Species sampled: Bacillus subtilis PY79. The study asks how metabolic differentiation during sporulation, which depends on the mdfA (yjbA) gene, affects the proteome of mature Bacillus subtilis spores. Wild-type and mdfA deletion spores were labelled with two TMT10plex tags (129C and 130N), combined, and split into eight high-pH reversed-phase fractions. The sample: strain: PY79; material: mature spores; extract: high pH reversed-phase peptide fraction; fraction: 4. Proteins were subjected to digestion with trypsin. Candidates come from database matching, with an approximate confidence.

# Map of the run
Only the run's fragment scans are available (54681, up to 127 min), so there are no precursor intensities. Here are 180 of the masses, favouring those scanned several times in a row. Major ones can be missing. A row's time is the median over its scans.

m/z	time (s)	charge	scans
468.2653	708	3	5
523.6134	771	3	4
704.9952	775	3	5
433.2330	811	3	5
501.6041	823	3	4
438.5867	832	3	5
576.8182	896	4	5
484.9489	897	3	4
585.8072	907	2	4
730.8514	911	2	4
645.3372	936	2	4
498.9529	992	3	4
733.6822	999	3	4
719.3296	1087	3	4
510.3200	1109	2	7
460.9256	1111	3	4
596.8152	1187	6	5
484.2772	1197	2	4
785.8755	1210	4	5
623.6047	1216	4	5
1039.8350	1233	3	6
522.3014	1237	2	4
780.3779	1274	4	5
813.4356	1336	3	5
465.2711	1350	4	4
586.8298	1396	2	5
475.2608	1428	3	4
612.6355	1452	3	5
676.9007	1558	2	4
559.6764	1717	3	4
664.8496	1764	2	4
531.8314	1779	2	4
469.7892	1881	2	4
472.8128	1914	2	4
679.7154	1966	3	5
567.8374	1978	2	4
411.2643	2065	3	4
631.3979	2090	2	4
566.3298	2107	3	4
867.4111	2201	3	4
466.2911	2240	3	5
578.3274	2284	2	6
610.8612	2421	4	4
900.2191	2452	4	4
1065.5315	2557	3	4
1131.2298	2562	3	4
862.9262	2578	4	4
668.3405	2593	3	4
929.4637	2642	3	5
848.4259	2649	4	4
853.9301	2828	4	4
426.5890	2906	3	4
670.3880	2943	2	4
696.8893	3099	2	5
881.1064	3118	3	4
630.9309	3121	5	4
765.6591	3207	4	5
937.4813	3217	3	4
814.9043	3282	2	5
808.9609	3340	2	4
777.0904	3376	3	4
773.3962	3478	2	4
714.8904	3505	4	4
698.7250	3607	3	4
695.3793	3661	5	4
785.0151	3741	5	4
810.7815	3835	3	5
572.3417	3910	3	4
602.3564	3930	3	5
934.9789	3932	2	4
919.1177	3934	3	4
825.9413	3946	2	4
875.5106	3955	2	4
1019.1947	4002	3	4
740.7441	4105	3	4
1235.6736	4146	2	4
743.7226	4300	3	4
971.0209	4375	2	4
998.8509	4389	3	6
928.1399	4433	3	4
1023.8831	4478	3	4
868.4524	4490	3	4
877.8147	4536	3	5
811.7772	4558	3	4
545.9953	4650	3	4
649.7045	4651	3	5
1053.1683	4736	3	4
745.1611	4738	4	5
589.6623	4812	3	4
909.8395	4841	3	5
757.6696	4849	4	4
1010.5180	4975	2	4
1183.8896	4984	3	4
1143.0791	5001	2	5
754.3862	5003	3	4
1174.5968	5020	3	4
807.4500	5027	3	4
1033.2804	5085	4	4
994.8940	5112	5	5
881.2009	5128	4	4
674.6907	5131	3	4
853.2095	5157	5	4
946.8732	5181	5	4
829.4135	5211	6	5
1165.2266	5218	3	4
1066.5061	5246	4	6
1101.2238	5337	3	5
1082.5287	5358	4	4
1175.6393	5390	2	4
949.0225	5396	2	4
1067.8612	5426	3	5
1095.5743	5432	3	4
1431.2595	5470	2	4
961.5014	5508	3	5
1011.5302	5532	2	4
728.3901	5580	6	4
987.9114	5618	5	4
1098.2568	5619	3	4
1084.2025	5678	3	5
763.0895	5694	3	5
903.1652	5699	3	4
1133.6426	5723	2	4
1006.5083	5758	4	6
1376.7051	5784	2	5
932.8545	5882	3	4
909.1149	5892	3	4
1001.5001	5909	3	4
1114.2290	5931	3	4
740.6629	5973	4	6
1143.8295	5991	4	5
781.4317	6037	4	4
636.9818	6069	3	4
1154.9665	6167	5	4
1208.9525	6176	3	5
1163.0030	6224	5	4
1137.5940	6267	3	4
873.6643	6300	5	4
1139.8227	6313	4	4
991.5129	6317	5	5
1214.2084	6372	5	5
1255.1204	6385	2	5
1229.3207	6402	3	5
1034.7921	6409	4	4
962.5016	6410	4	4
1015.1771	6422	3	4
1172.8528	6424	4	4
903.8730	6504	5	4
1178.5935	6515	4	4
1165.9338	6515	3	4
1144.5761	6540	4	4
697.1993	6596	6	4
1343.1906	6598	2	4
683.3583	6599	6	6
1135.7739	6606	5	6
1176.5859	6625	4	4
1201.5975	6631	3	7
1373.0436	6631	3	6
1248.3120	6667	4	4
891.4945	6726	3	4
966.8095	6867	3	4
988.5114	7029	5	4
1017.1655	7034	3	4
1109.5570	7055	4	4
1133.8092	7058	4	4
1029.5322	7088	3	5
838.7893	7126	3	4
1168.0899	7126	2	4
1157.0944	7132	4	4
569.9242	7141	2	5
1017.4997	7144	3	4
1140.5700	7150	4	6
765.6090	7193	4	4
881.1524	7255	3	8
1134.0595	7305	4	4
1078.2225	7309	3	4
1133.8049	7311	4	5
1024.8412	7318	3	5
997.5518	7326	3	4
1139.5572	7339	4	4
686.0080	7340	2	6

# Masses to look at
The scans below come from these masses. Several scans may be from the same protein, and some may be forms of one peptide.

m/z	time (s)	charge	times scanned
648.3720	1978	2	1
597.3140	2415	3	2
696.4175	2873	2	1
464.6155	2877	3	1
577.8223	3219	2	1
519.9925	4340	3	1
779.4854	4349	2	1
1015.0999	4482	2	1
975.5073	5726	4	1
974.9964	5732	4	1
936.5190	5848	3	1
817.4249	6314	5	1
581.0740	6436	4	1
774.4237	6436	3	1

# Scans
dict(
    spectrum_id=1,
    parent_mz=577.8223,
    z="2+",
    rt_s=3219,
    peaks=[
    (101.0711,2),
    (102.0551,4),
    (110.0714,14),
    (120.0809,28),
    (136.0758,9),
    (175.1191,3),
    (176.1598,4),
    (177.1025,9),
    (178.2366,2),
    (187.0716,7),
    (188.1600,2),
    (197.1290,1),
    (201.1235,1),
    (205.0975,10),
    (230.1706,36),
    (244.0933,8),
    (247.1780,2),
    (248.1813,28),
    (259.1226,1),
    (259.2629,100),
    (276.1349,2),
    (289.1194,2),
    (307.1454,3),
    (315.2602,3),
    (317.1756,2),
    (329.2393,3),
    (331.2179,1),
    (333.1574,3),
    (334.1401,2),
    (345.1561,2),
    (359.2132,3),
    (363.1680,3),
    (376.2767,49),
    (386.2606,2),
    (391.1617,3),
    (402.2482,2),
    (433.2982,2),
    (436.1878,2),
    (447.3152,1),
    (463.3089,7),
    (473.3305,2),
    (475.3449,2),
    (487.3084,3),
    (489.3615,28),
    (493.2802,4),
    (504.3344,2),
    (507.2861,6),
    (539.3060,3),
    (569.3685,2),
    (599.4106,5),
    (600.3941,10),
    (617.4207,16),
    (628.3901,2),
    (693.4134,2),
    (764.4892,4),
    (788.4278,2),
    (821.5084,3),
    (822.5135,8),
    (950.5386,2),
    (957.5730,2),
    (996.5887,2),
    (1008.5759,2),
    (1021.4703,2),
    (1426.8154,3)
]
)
Candidates:
  FGEGFQLK[TMT6plex] [high]
From: Probable metallo-hydrolase YflN (yflN, O34409)
Ion assignments: imm(Q) at 101.0711; imm(E) at 102.0551; imm(F) at 120.0809; a2+ at 177.1025; b2+ at 205.0975; cleaved tag at 230.1706; internal-GEG at 244.0933; internal-GFQ at 333.1574; b3+ at 334.1401; a4+ at 363.1680; y1+ at 376.2767; b4+ at 391.1617; y2+ at 489.3615; y3-H2O+ at 599.4106; y3-NH3+ at 600.3941; y3+ at 617.4207; y4+ at 764.4892; y5+ at 821.5084

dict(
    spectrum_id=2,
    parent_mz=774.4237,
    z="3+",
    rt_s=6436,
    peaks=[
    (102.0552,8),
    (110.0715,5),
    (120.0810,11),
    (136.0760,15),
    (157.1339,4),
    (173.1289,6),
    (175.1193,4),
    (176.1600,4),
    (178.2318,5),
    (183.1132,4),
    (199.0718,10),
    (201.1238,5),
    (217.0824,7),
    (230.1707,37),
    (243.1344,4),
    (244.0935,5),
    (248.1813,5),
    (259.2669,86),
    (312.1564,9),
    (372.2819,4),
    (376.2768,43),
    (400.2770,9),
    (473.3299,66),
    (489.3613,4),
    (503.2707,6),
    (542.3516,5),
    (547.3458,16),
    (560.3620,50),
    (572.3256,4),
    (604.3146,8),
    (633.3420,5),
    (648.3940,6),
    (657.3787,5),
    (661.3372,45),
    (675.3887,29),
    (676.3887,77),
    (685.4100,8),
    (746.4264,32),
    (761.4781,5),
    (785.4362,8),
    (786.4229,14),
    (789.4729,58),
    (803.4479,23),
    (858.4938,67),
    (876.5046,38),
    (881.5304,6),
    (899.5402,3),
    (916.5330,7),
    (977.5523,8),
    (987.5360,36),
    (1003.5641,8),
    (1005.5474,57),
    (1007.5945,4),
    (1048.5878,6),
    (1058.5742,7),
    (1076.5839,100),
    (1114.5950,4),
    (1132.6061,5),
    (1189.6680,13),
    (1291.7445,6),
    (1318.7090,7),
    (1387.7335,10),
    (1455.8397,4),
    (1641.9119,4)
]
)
Candidates:
  [TMT6plex]-GIFELSEAIESLQDSPK[TMT6plex] [high]
From: Putative teichuronic acid biosynthesis glycosyltransferase TuaC (tuaC, O32272)
Ion assignments: imm(E) at 102.0552; imm(F) at 120.0810; internal-LS-CO at 173.1289; internal-LS-H2O at 183.1132; internal-SE-H2O at 199.0718; internal-LS at 201.1238; internal-SE at 217.0824; cleaved tag at 230.1707; internal-EL at 243.1344; internal-QD at 244.0935; a2+ at 372.2819; y1+ at 376.2768; b2+ at 400.2770; y2+ at 473.3299; y3-H2O+ at 542.3516; b3+ at 547.3458; y3+ at 560.3620; a4+ at 648.3940; y4-H2O+ at 657.3787; y4+ at 675.3887; b4+ at 676.3887; a5+ at 761.4781; y5-H2O+ at 785.4362; y5-NH3+ at 786.4229; b5+ at 789.4729; y5+ at 803.4479; b6-H2O+ at 858.4938; b6+ at 876.5046; y6+ at 916.5330; a7+ at 977.5523; b7-H2O+ at 987.5360; y7+ at 1003.5641; b7+ at 1005.5474; a8+ at 1048.5878; b8-H2O+ at 1058.5742; b8+ at 1076.5839; y8-H2O+ at 1114.5950; y8+ at 1132.6061; b9+ at 1189.6680; b10+ at 1318.7090; b11-H2O+ at 1387.7335

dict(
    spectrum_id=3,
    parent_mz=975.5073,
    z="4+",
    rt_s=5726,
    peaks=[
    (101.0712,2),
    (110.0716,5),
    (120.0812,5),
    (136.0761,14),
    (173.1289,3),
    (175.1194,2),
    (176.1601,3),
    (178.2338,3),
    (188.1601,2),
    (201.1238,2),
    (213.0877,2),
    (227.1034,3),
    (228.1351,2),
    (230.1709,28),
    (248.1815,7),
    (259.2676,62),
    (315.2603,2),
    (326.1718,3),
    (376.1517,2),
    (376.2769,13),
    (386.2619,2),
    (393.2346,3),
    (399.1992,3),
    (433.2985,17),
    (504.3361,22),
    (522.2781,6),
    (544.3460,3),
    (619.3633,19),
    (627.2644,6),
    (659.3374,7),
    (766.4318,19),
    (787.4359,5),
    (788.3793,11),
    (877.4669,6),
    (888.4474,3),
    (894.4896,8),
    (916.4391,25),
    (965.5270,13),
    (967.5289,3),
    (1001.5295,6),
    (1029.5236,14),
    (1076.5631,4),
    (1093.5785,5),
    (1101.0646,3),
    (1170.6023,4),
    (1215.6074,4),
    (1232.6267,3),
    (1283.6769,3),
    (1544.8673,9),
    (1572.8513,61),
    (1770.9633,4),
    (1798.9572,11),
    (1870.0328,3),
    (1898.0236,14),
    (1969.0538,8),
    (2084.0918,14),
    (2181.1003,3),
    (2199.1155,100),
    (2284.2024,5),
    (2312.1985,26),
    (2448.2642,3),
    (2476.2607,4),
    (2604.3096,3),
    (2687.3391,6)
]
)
Candidates:
  [TMT6plex]-YEHEQIWK[TMT6plex]PEVADDLYETVQAQFDAGK[TMT6plex] via the M+2 peak [high]
From: Putative teichuronic acid biosynthesis glycosyltransferase TuaC (tuaC, O32272)
Ion assignments: imm(Q) at 101.0712; imm(H) at 110.0716; imm(F) at 120.0812; imm(Y) at 136.0761; internal-TV-CO at 173.1289; internal-TV at 201.1238; internal-PE at 227.1034; internal-VQ at 228.1351; cleaved tag at 230.1709; internal-PEV at 326.1718; y1+ at 376.2769; b1+ at 393.2346; y2+ at 433.2985; y3+ at 504.3361; b2+ at 522.2781; internal-WK[TMT6plex] at 544.3460; y4+ at 619.3633; internal-PEVADD at 627.2644; b3+ at 659.3374; y5+ at 766.4318; b4+ at 788.3793; y6-NH3+ at 877.4669; a5+ at 888.4474; y6+ at 894.4896; b5+ at 916.4391; y7+ at 965.5270; a6+ at 1001.5295; b6+ at 1029.5236; y8-NH3+ at 1076.5631; y8+ at 1093.5785; b7+ at 1215.6074; a8+ at 1544.8673; b8+ at 1572.8513; a10+ at 1770.9633; b10+ at 1798.9572; a11+ at 1870.0328; b11+ at 1898.0236; b12+ at 1969.0538; b13+ at 2084.0918; b14-H2O+ at 2181.1003; b14+ at 2199.1155; a15+ at 2284.2024; b15+ at 2312.1985; b17+ at 2604.3096; b18-H2O+ at 2687.3391

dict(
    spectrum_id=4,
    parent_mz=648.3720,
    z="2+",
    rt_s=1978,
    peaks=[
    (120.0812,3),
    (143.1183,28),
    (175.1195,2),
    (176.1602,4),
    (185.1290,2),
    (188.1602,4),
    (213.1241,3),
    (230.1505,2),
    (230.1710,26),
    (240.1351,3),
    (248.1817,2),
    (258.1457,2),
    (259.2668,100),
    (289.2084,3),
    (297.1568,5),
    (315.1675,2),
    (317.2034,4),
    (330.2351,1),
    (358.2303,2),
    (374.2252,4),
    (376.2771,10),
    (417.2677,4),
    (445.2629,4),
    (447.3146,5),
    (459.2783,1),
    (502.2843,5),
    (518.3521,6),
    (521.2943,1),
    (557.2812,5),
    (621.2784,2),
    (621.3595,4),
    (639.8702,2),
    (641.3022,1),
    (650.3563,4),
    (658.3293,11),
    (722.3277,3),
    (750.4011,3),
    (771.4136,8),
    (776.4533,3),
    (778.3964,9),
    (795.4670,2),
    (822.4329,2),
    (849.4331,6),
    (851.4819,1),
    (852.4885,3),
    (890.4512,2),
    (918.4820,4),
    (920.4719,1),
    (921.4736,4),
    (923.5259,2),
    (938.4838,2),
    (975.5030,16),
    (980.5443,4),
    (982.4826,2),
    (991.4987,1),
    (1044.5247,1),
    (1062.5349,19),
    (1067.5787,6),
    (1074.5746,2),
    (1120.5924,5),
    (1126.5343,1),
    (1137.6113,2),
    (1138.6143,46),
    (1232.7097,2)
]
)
Candidates:
  [TMT6plex]-SGAGFEAAK[TMT6plex] [high]
From: Probable metallo-hydrolase YflN (yflN, O34409)
Ion assignments: imm(F) at 120.0812; cleaved tag at 230.1710; a1+ at 289.2084; b1+ at 317.2034; b2+ at 374.2252; y1+ at 376.2771; a3+ at 417.2677; b3+ at 445.2629; y2+ at 447.3146; b4+ at 502.2843; y3+ at 518.3521; a6+ at 750.4011; y5-H2O+ at 776.4533; b6+ at 778.3964; b7+ at 849.4331; y6+ at 851.4819; b8+ at 920.4719

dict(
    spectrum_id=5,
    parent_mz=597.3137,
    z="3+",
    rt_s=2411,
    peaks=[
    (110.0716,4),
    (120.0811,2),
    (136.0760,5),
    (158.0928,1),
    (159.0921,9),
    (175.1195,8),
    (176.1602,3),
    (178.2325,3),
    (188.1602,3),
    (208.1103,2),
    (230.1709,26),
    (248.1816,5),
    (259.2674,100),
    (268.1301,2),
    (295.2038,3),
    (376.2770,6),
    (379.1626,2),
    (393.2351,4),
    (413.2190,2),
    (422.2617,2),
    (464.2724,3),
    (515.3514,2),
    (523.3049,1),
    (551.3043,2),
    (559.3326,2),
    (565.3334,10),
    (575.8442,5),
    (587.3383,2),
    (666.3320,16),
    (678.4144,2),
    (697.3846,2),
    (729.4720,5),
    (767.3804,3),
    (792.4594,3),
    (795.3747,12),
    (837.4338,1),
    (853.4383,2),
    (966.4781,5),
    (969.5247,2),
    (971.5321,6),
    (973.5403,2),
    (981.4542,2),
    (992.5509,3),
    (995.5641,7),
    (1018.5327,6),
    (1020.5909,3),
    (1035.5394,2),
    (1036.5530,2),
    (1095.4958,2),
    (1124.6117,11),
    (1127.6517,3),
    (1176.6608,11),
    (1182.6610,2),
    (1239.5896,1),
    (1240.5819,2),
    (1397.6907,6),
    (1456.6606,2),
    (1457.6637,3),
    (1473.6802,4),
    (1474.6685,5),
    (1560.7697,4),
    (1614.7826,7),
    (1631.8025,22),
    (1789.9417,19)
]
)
Candidates:
  [TMT6plex]-YASDEWNYK[TMT6plex]R [high]
From: Octanoyltransferase LipM (lipM, P54511)
Ion assignments: imm(Y) at 136.0760; y1-NH3+ at 158.0928; imm(W) at 159.0921; y1+ at 175.1195; cleaved tag at 230.1709; b1+ at 393.2351; b2+ at 464.2724; y2-NH3+ at 515.3514; a3+ at 523.3049; b3+ at 551.3043; b4+ at 666.3320; y3-NH3+ at 678.4144; a5+ at 767.3804; y4-NH3+ at 792.4594; b5+ at 795.3747; b6+ at 981.4542; y5+ at 995.5641; b7+ at 1095.4958; y6+ at 1124.6117; parent+ at 1789.9417

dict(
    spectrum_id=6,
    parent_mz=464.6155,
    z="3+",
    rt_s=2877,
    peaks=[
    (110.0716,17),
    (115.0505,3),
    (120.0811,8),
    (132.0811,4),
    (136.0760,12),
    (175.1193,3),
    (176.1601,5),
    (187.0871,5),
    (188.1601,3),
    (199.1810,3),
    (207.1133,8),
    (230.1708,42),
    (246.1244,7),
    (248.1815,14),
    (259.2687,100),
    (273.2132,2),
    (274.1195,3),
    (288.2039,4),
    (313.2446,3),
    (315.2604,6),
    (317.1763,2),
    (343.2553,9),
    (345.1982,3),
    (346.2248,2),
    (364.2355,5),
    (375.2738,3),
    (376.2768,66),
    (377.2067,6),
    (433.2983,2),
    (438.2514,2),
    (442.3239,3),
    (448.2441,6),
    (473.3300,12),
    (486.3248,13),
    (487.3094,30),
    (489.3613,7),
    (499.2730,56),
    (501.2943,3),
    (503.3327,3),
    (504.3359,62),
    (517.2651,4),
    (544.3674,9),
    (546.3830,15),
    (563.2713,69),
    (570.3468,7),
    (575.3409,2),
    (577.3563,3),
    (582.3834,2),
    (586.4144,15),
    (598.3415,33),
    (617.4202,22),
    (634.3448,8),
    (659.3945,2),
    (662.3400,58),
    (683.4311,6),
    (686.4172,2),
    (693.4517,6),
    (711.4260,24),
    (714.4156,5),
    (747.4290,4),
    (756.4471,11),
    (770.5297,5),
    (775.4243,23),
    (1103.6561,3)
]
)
Candidates:
  [TMT6plex]-M[Oxidation]ADVLIQK[TMT6plex] [high]
From: Probable metallo-hydrolase YflN (yflN, O34409)
Ion assignments: cleaved tag at 230.1708; y1+ at 376.2768; b1+ at 377.2067; b2+ at 448.2441; y2-H2O+ at 486.3248; y2-NH3+ at 487.3094; b3-CH4SO+ at 499.2730; y2+ at 504.3359; b3+ at 563.2713; b4-CH4SO+ at 598.3415; y3+ at 617.4202; a4+ at 634.3448; b4+ at 662.3400; b5-CH4SO+ at 711.4260; a5+ at 747.4290; b5+ at 775.4243

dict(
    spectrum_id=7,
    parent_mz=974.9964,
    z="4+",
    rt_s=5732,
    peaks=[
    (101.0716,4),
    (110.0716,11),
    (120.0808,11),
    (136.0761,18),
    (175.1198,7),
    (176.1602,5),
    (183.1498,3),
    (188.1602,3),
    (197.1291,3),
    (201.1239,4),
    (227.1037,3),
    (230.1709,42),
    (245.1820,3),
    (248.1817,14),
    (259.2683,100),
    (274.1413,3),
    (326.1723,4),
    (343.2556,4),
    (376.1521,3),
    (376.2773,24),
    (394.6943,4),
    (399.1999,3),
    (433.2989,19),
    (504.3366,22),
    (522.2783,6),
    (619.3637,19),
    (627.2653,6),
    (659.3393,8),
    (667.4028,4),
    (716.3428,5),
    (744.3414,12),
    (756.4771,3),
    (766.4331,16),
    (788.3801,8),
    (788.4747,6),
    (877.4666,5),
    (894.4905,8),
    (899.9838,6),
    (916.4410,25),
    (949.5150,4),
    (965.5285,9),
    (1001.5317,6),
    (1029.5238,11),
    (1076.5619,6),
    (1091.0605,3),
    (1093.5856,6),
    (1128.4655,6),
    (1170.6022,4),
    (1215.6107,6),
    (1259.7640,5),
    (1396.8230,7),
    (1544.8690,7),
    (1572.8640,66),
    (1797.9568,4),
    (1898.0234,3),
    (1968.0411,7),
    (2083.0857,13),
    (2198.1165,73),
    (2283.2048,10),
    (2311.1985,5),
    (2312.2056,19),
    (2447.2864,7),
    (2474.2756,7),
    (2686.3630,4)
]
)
Candidates:
  [TMT6plex]-YEHEQIWK[TMT6plex]PEVADDLYETVQAQFDAGK[TMT6plex] [fairly high]
From: Putative teichuronic acid biosynthesis glycosyltransferase TuaC (tuaC, O32272)
Ion assignments: imm(Q) at 101.0716; imm(H) at 110.0716; imm(F) at 120.0808; imm(Y) at 136.0761; internal-TV at 201.1239; internal-PE at 227.1037; cleaved tag at 230.1709; internal-PEV at 326.1723; y1+ at 376.2773; b4++ at 394.6943; y2+ at 433.2989; y3+ at 504.3366; b2+ at 522.2783; y4+ at 619.3637; internal-PEVADD at 627.2653; b3+ at 659.3393; y5+ at 766.4331; b4+ at 788.3801; y6-NH3+ at 877.4666; y6+ at 894.4905; b10++ at 899.9838; b5+ at 916.4410; b11++ at 949.5150; y7+ at 965.5285; a6+ at 1001.5317; b6+ at 1029.5238; y8-NH3+ at 1076.5619; b14-H2O++ at 1091.0605; y8+ at 1093.5856; b7+ at 1215.6107; a8+ at 1544.8690; b8+ at 1572.8640; b11+ at 1898.0234; b15+ at 2312.2056

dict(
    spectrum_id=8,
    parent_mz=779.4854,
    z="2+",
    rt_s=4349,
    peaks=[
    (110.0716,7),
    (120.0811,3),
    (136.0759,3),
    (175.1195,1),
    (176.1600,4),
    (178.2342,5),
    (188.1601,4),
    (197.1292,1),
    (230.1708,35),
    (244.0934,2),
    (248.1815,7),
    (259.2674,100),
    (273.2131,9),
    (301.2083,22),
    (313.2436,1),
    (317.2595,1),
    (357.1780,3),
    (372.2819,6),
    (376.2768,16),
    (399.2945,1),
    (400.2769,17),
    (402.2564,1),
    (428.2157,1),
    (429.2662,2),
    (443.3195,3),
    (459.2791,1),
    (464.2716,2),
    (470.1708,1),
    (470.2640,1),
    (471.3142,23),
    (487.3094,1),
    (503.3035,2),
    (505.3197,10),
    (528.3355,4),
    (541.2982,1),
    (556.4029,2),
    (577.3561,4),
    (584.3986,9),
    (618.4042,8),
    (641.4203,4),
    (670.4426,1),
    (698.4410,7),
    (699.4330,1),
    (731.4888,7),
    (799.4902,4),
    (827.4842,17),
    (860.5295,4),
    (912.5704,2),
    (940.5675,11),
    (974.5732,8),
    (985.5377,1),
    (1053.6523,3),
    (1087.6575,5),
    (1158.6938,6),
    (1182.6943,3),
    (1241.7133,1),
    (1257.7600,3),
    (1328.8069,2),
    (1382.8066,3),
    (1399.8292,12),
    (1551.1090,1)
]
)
Candidates:
  [TMT6plex]-AVAINELIEK[TMT6plex] [high]
From: Octanoyltransferase LipM (lipM, P54511)
Ion assignments: cleaved tag at 230.1708; internal-NE at 244.0934; a1+ at 273.2131; b1+ at 301.2083; internal-INE at 357.1780; a2+ at 372.2819; y1+ at 376.2768; b2+ at 400.2769; internal-AINE at 428.2157; a3+ at 443.3195; internal-INEL at 470.2640; b3+ at 471.3142; y2-H2O+ at 487.3094; y2+ at 505.3197; a4+ at 556.4029; b4+ at 584.3986; y3+ at 618.4042; a5+ at 670.4426; b5+ at 698.4410; y4+ at 731.4888; a6+ at 799.4902; b6+ at 827.4842; y5+ at 860.5295; a7+ at 912.5704; b7+ at 940.5675; y6+ at 974.5732; b8+ at 1053.6523; y7+ at 1087.6575; y8+ at 1158.6938; b9+ at 1182.6943; y9+ at 1257.7600

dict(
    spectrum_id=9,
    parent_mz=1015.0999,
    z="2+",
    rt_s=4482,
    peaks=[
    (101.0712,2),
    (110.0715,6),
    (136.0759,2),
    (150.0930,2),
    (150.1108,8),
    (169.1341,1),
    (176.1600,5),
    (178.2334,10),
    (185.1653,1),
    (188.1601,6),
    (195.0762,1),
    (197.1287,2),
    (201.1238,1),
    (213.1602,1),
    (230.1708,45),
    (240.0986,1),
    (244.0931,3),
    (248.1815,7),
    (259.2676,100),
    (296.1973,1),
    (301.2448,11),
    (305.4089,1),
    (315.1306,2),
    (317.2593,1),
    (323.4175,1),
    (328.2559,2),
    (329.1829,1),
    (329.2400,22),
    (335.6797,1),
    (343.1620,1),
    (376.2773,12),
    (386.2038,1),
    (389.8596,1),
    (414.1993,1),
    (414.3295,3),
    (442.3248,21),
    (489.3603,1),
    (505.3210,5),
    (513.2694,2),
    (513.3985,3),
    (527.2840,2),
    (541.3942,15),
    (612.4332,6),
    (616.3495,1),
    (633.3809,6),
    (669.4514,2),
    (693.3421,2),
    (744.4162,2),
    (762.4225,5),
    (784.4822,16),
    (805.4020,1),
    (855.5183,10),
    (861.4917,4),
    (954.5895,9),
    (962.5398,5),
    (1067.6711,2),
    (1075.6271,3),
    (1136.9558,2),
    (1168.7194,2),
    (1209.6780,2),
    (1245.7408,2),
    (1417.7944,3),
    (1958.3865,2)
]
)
Candidates:
  [TMT6plex]-VLVAGDAVITVEQEK[TMT6plex] [high]
From: Probable metallo-hydrolase YflN (yflN, O34409)
Ion assignments: imm(Q) at 101.0712; internal-LV-CO at 185.1653; internal-TV at 201.1238; internal-LV at 213.1602; cleaved tag at 230.1708; internal-AGD at 244.0931; a1+ at 301.2448; internal-AGDA at 315.1306; b1+ at 329.2400; internal-VAGD at 343.1620; y1+ at 376.2773; a2+ at 414.3295; b2+ at 442.3248; y2+ at 505.3210; a3+ at 513.3985; b3+ at 541.3942; b4+ at 612.4332; y3-NH3+ at 616.3495; y3+ at 633.3809; b5+ at 669.4514; y4-H2O+ at 744.4162; y4+ at 762.4225; b6+ at 784.4822; b7+ at 855.5183; y5+ at 861.4917; b8+ at 954.5895; y6+ at 962.5398; b9+ at 1067.6711; y7+ at 1075.6271; b10+ at 1168.7194; y9+ at 1245.7408

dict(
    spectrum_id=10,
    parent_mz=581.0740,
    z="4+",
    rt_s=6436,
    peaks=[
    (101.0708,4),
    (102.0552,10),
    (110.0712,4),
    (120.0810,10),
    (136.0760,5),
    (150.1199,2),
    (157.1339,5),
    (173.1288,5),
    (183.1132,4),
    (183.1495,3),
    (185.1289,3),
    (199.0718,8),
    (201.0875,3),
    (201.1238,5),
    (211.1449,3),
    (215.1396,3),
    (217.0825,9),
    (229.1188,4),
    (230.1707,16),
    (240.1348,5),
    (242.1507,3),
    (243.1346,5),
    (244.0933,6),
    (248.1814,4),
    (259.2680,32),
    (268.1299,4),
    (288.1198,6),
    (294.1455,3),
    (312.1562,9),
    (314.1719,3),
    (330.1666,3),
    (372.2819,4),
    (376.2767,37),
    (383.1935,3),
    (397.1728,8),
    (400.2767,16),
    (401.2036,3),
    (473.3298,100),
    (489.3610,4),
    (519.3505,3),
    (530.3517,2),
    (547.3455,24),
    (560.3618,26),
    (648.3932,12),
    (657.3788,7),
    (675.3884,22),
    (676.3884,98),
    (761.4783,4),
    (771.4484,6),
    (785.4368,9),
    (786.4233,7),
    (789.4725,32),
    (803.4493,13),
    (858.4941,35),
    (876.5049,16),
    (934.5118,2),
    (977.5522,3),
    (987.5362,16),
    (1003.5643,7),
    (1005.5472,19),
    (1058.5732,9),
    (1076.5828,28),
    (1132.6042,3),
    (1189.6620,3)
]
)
Same neutral mass as scan 2, in a different charge state and at about the same time. Shared peaks include that scan's b9+, y1+, y2+, y3+, y4+, y5+, y7+ and y8+.
Candidates:
  [TMT6plex]-GIFELSEAIESLQDSPK[TMT6plex] [high]
From: Putative teichuronic acid biosynthesis glycosyltransferase TuaC (tuaC, O32272)
Ion assignments: imm(Q) at 101.0708; imm(E) at 102.0552; imm(F) at 120.0810; internal-AI-CO at 157.1339; internal-LS-CO at 173.1288; internal-LS-H2O at 183.1132; internal-AI at 185.1289; internal-SE-H2O at 199.0718; internal-EA at 201.0875; internal-LS at 201.1238; internal-EL-CO at 215.1396; internal-SE at 217.0825; cleaved tag at 230.1707; internal-LQ at 242.1507; internal-EL at 243.1346; internal-QD at 244.0933; internal-SEA at 288.1198; internal-ELS-H2O at 312.1562; internal-EAI at 314.1719; internal-ELS at 330.1666; a2+ at 372.2819; y1+ at 376.2767; b2+ at 400.2767; internal-LSEA at 401.2036; y2+ at 473.3298; a3+ at 519.3505; b3+ at 547.3455; y3+ at 560.3618; a4+ at 648.3932; y4-H2O+ at 657.3788; y4+ at 675.3884; b4+ at 676.3884; a5+ at 761.4783; y5-H2O+ at 785.4368; y5-NH3+ at 786.4233; b5+ at 789.4725; y5+ at 803.4493; b6-H2O+ at 858.4941; b6+ at 876.5049; a7+ at 977.5522; b7-H2O+ at 987.5362; y7+ at 1003.5643; b7+ at 1005.5472; b8-H2O+ at 1058.5732; b8+ at 1076.5828; y8+ at 1132.6042; b9+ at 1189.6620

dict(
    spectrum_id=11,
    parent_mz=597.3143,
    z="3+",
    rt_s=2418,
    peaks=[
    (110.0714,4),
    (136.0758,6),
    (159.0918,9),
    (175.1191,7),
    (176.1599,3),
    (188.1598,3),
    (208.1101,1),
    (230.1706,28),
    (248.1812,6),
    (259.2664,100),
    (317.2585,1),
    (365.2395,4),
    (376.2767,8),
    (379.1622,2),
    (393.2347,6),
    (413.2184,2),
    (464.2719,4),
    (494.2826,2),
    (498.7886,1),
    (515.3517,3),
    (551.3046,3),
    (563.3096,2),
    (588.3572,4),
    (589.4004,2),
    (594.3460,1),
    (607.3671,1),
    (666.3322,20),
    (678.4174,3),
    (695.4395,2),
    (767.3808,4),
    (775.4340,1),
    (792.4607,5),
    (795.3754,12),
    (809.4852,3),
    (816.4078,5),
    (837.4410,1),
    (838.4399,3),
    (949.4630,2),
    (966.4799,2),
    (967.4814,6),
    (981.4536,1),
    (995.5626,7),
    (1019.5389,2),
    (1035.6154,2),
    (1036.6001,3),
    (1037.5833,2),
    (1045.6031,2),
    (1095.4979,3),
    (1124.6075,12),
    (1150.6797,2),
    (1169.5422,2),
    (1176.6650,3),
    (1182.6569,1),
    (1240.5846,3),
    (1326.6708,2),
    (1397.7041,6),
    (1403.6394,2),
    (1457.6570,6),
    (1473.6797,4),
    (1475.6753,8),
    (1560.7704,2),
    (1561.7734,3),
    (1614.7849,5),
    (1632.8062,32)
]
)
The same precursor as scan 5 and at about the same time. The peaks in common include scan 5's b3+, b4+, b5+, b6+, b7+, y1+, y5+ and y6+.
Candidates:
  [TMT6plex]-YASDEWNYK[TMT6plex]R [high]
From: Octanoyltransferase LipM (lipM, P54511)
Ion assignments: imm(Y) at 136.0758; imm(W) at 159.0918; y1+ at 175.1191; cleaved tag at 230.1706; a1+ at 365.2395; b1+ at 393.2347; b2+ at 464.2719; y2-NH3+ at 515.3517; b3+ at 551.3046; b4+ at 666.3322; y3-NH3+ at 678.4174; y3+ at 695.4395; a5+ at 767.3808; y4-NH3+ at 792.4607; b5+ at 795.3754; y4+ at 809.4852; b6+ at 981.4536; y5+ at 995.5626; b7+ at 1095.4979; y6+ at 1124.6075; y8+ at 1326.6708; y9+ at 1397.7041

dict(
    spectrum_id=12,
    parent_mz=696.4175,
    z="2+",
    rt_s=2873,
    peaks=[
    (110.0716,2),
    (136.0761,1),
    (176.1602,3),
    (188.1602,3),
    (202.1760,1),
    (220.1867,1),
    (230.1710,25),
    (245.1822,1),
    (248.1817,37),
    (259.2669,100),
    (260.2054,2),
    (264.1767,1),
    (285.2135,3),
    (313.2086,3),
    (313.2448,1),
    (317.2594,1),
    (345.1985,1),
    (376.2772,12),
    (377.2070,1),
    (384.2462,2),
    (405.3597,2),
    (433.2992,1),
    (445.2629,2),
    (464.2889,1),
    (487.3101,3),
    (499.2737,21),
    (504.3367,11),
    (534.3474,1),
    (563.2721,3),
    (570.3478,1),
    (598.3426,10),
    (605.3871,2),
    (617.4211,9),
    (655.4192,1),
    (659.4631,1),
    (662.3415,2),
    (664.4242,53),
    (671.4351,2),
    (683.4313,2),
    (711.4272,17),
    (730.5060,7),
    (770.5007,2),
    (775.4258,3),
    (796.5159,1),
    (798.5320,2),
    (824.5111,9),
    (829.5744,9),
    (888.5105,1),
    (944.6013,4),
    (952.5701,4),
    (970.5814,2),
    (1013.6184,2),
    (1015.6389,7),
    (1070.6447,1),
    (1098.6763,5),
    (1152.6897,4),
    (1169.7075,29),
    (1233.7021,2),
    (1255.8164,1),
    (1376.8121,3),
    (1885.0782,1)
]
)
The same neutral mass as scan 6, in a different charge state and at about the same time. The peaks in common include scan 6's b1+, b3+, b4+, b5+, y1+, y2+ and y3+.
Candidates:
  [TMT6plex]-M[Oxidation]ADVLIQK[TMT6plex] [high]
From: Probable metallo-hydrolase YflN (yflN, O34409)
Ion assignments: cleaved tag at 230.1710; y1+ at 376.2772; b1+ at 377.2070; b2-CH4SO+ at 384.2462; y6-NH3++ at 464.2889; y2-NH3+ at 487.3101; b3-CH4SO+ at 499.2737; y2+ at 504.3367; b3+ at 563.2721; b4-CH4SO+ at 598.3426; y3+ at 617.4211; b4+ at 662.3415; parent-CH4SO++ at 664.4242; b5-CH4SO+ at 711.4272; y4+ at 730.5060; b5+ at 775.4258; b6-CH4SO+ at 824.5111; y5+ at 829.5744; b6+ at 888.5105; y6+ at 944.6013; b7-CH4SO+ at 952.5701; y7+ at 1015.6389

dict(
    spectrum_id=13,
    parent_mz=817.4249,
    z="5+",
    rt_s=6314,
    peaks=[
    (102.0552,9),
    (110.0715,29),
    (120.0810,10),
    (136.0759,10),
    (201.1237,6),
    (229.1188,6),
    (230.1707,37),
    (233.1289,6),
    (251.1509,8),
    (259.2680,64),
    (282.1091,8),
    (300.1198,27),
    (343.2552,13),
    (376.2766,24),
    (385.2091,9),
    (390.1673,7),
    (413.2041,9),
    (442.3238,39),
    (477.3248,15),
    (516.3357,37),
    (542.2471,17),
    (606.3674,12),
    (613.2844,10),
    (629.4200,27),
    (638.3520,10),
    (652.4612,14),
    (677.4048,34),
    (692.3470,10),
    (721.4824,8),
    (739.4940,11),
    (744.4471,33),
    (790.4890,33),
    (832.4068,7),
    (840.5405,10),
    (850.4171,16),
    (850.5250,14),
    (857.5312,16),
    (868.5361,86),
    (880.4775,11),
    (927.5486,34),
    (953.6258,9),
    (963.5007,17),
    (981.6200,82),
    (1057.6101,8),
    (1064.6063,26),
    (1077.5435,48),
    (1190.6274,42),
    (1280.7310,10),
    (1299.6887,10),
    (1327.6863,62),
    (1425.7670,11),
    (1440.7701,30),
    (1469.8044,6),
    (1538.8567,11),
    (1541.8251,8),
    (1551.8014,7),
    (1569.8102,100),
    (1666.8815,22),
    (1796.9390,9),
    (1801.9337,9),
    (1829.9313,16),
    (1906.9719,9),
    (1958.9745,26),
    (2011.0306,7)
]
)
Candidates:
  [TMT6plex]-EGFETGLNIHLEPYELSQEELDFVHHLAETK[TMT6plex] [high]
From: Octanoyltransferase LipM (lipM, P54511)
Ion assignments: imm(E) at 102.0552; imm(H) at 110.0715; imm(F) at 120.0810; imm(Y) at 136.0759; internal-LS at 201.1237; internal-LD at 229.1188; cleaved tag at 230.1707; internal-IH at 251.1509; y1+ at 376.2766; internal-EPY at 390.1673; y2+ at 477.3248; y3+ at 606.3674; y4+ at 677.4048; b4+ at 692.3470; y5+ at 790.4890; b6-H2O+ at 832.4068; b6+ at 850.4171; y6+ at 927.5486; b7+ at 963.5007; y7+ at 1064.6063; b8+ at 1077.5435; b9+ at 1190.6274; a10+ at 1299.6887; b10+ at 1327.6863; y10+ at 1425.7670; b11+ at 1440.7701; y11+ at 1538.8567; a12+ at 1541.8251; b12-H2O+ at 1551.8014; b12+ at 1569.8102; b13+ at 1666.8815; y13+ at 1796.9390; a14+ at 1801.9337; b14+ at 1829.9313; b15+ at 1958.9745

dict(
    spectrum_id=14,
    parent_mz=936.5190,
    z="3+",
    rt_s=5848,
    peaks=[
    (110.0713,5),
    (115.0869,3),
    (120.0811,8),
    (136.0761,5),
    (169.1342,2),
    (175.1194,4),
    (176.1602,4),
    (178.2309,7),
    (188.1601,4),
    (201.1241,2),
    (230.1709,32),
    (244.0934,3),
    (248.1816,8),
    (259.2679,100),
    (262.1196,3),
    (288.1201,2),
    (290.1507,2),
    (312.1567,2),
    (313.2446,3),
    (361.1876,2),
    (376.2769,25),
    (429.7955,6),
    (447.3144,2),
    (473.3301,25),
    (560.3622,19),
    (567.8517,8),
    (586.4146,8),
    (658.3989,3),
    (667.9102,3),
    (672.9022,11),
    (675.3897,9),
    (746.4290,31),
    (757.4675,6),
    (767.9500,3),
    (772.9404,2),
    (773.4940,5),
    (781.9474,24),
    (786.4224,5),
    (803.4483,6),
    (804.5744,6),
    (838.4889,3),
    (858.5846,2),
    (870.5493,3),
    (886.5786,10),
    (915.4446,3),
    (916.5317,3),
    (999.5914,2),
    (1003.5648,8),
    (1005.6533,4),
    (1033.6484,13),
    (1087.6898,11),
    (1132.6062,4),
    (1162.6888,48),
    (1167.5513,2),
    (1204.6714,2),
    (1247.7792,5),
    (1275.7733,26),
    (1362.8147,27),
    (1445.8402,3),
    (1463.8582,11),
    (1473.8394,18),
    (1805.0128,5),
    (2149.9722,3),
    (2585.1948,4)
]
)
Against scan 10, this peptide measures about 486.27 Da heavier. Recurring here: scan 10's y1+, y2+, y3+, y4+, y5+, y7+ and y8+.
Candidates:
  [TMT6plex]-EK[TMT6plex]GIFELSEAIESLQDSPK[TMT6plex] [fairly high]
From: Putative teichuronic acid biosynthesis glycosyltransferase TuaC (tuaC, O32272)
Ion assignments: imm(F) at 120.0811; internal-LS at 201.1241; cleaved tag at 230.1709; internal-QD at 244.0934; internal-SEA at 288.1201; y1+ at 376.2769; y2+ at 473.3301; y3+ at 560.3622; b8-H2O++ at 672.9022; y4+ at 675.3897; b9++ at 746.4290; b10-H2O++ at 772.9404; b3+ at 773.4940; b10++ at 781.9474; y5-NH3+ at 786.4224; y5+ at 803.4483; b11++ at 838.4889; a4+ at 858.5846; b4+ at 886.5786; y6+ at 916.5317; y7+ at 1003.5648; a5+ at 1005.6533; b5+ at 1033.6484; y8+ at 1132.6062; b6+ at 1162.6888; a7+ at 1247.7792; b7+ at 1275.7733; b8+ at 1362.8147; b9-H2O+ at 1473.8394; b12+ at 1805.0128

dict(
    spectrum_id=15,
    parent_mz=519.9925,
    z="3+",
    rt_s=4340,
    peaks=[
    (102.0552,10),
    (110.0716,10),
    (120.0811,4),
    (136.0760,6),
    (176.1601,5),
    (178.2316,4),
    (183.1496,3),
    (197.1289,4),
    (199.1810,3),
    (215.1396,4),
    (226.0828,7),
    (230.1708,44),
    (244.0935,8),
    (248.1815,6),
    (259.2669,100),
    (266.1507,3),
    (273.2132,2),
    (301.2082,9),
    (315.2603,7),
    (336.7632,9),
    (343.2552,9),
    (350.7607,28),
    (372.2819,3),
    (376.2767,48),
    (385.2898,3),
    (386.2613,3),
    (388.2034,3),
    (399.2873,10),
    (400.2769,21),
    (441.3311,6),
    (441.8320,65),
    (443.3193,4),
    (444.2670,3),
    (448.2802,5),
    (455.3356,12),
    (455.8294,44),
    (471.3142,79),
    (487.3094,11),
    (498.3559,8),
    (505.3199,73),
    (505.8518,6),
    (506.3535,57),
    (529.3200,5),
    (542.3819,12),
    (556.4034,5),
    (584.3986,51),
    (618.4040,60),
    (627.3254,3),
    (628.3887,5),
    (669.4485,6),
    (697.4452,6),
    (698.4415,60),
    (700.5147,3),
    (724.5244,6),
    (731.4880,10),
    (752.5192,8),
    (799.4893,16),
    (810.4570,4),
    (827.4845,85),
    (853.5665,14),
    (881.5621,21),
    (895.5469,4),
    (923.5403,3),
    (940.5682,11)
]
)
The same neutral mass as scan 8, at another charge and at about the same time. The peaks in common include that scan's b4+, b5+, b6+, b7+, y1+, y2+, y3+ and y4+.
Candidates:
  [TMT6plex]-AVAINELIEK[TMT6plex] [high]
From: Octanoyltransferase LipM (lipM, P54511)
Ion assignments: imm(E) at 102.0552; internal-NE-H2O at 226.0828; cleaved tag at 230.1708; internal-NE at 244.0935; a1+ at 273.2132; b1+ at 301.2082; a2+ at 372.2819; y1+ at 376.2767; b2+ at 400.2769; a3+ at 443.3193; b3+ at 471.3142; y2-H2O+ at 487.3094; y2+ at 505.3199; a4+ at 556.4034; b4+ at 584.3986; y3+ at 618.4040; b5+ at 698.4415; y4+ at 731.4880; a6+ at 799.4893; b6-NH3+ at 810.4570; b6+ at 827.4845; b7-NH3+ at 923.5403; b7+ at 940.5682

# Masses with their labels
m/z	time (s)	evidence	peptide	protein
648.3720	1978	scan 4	[TMT6plex]-SGAGFEAAK[TMT6plex]	yflN
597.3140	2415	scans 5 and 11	[TMT6plex]-YASDEWNYK[TMT6plex]R	lipM
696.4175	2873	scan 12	[TMT6plex]-M[Oxidation]ADVLIQK[TMT6plex]	yflN
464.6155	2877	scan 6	[TMT6plex]-M[Oxidation]ADVLIQK[TMT6plex]	yflN
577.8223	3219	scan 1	FGEGFQLK[TMT6plex]	yflN
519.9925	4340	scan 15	[TMT6plex]-AVAINELIEK[TMT6plex]	lipM
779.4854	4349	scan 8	[TMT6plex]-AVAINELIEK[TMT6plex]	lipM
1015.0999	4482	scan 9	[TMT6plex]-VLVAGDAVITVEQEK[TMT6plex]	yflN
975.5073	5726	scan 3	[TMT6plex]-YEHEQIWK[TMT6plex]PEVADDLYETVQAQFDAGK[TMT6plex] via the M+2 peak	tuaC
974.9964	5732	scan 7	[TMT6plex]-YEHEQIWK[TMT6plex]PEVADDLYETVQAQFDAGK[TMT6plex]	tuaC
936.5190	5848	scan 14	[TMT6plex]-EK[TMT6plex]GIFELSEAIESLQDSPK[TMT6plex]	tuaC
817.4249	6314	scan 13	[TMT6plex]-EGFETGLNIHLEPYELSQEELDFVHHLAETK[TMT6plex]	lipM
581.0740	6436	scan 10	[TMT6plex]-GIFELSEAIESLQDSPK[TMT6plex]	tuaC
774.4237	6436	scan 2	[TMT6plex]-GIFELSEAIESLQDSPK[TMT6plex]	tuaC

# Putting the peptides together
- Scans 1, 4, 6, 9 and 12: 4 peptides of Probable metallo-hydrolase YflN (yflN, O34409). These scans cover residues 13-21, 67-74 and 183-205 of its 264 residues.
- Scans 2, 3, 7, 10 and 14: 3 peptides of Putative teichuronic acid biosynthesis glycosyltransferase TuaC (tuaC, O32272). These scans cover residues 231-249 and 346-372 of its 389 residues.
- Scans 5, 8, 11, 13 and 15: 3 peptides of Octanoyltransferase LipM (lipM, P54511). These scans cover residues 216-225 and 238-278 of its 278 residues.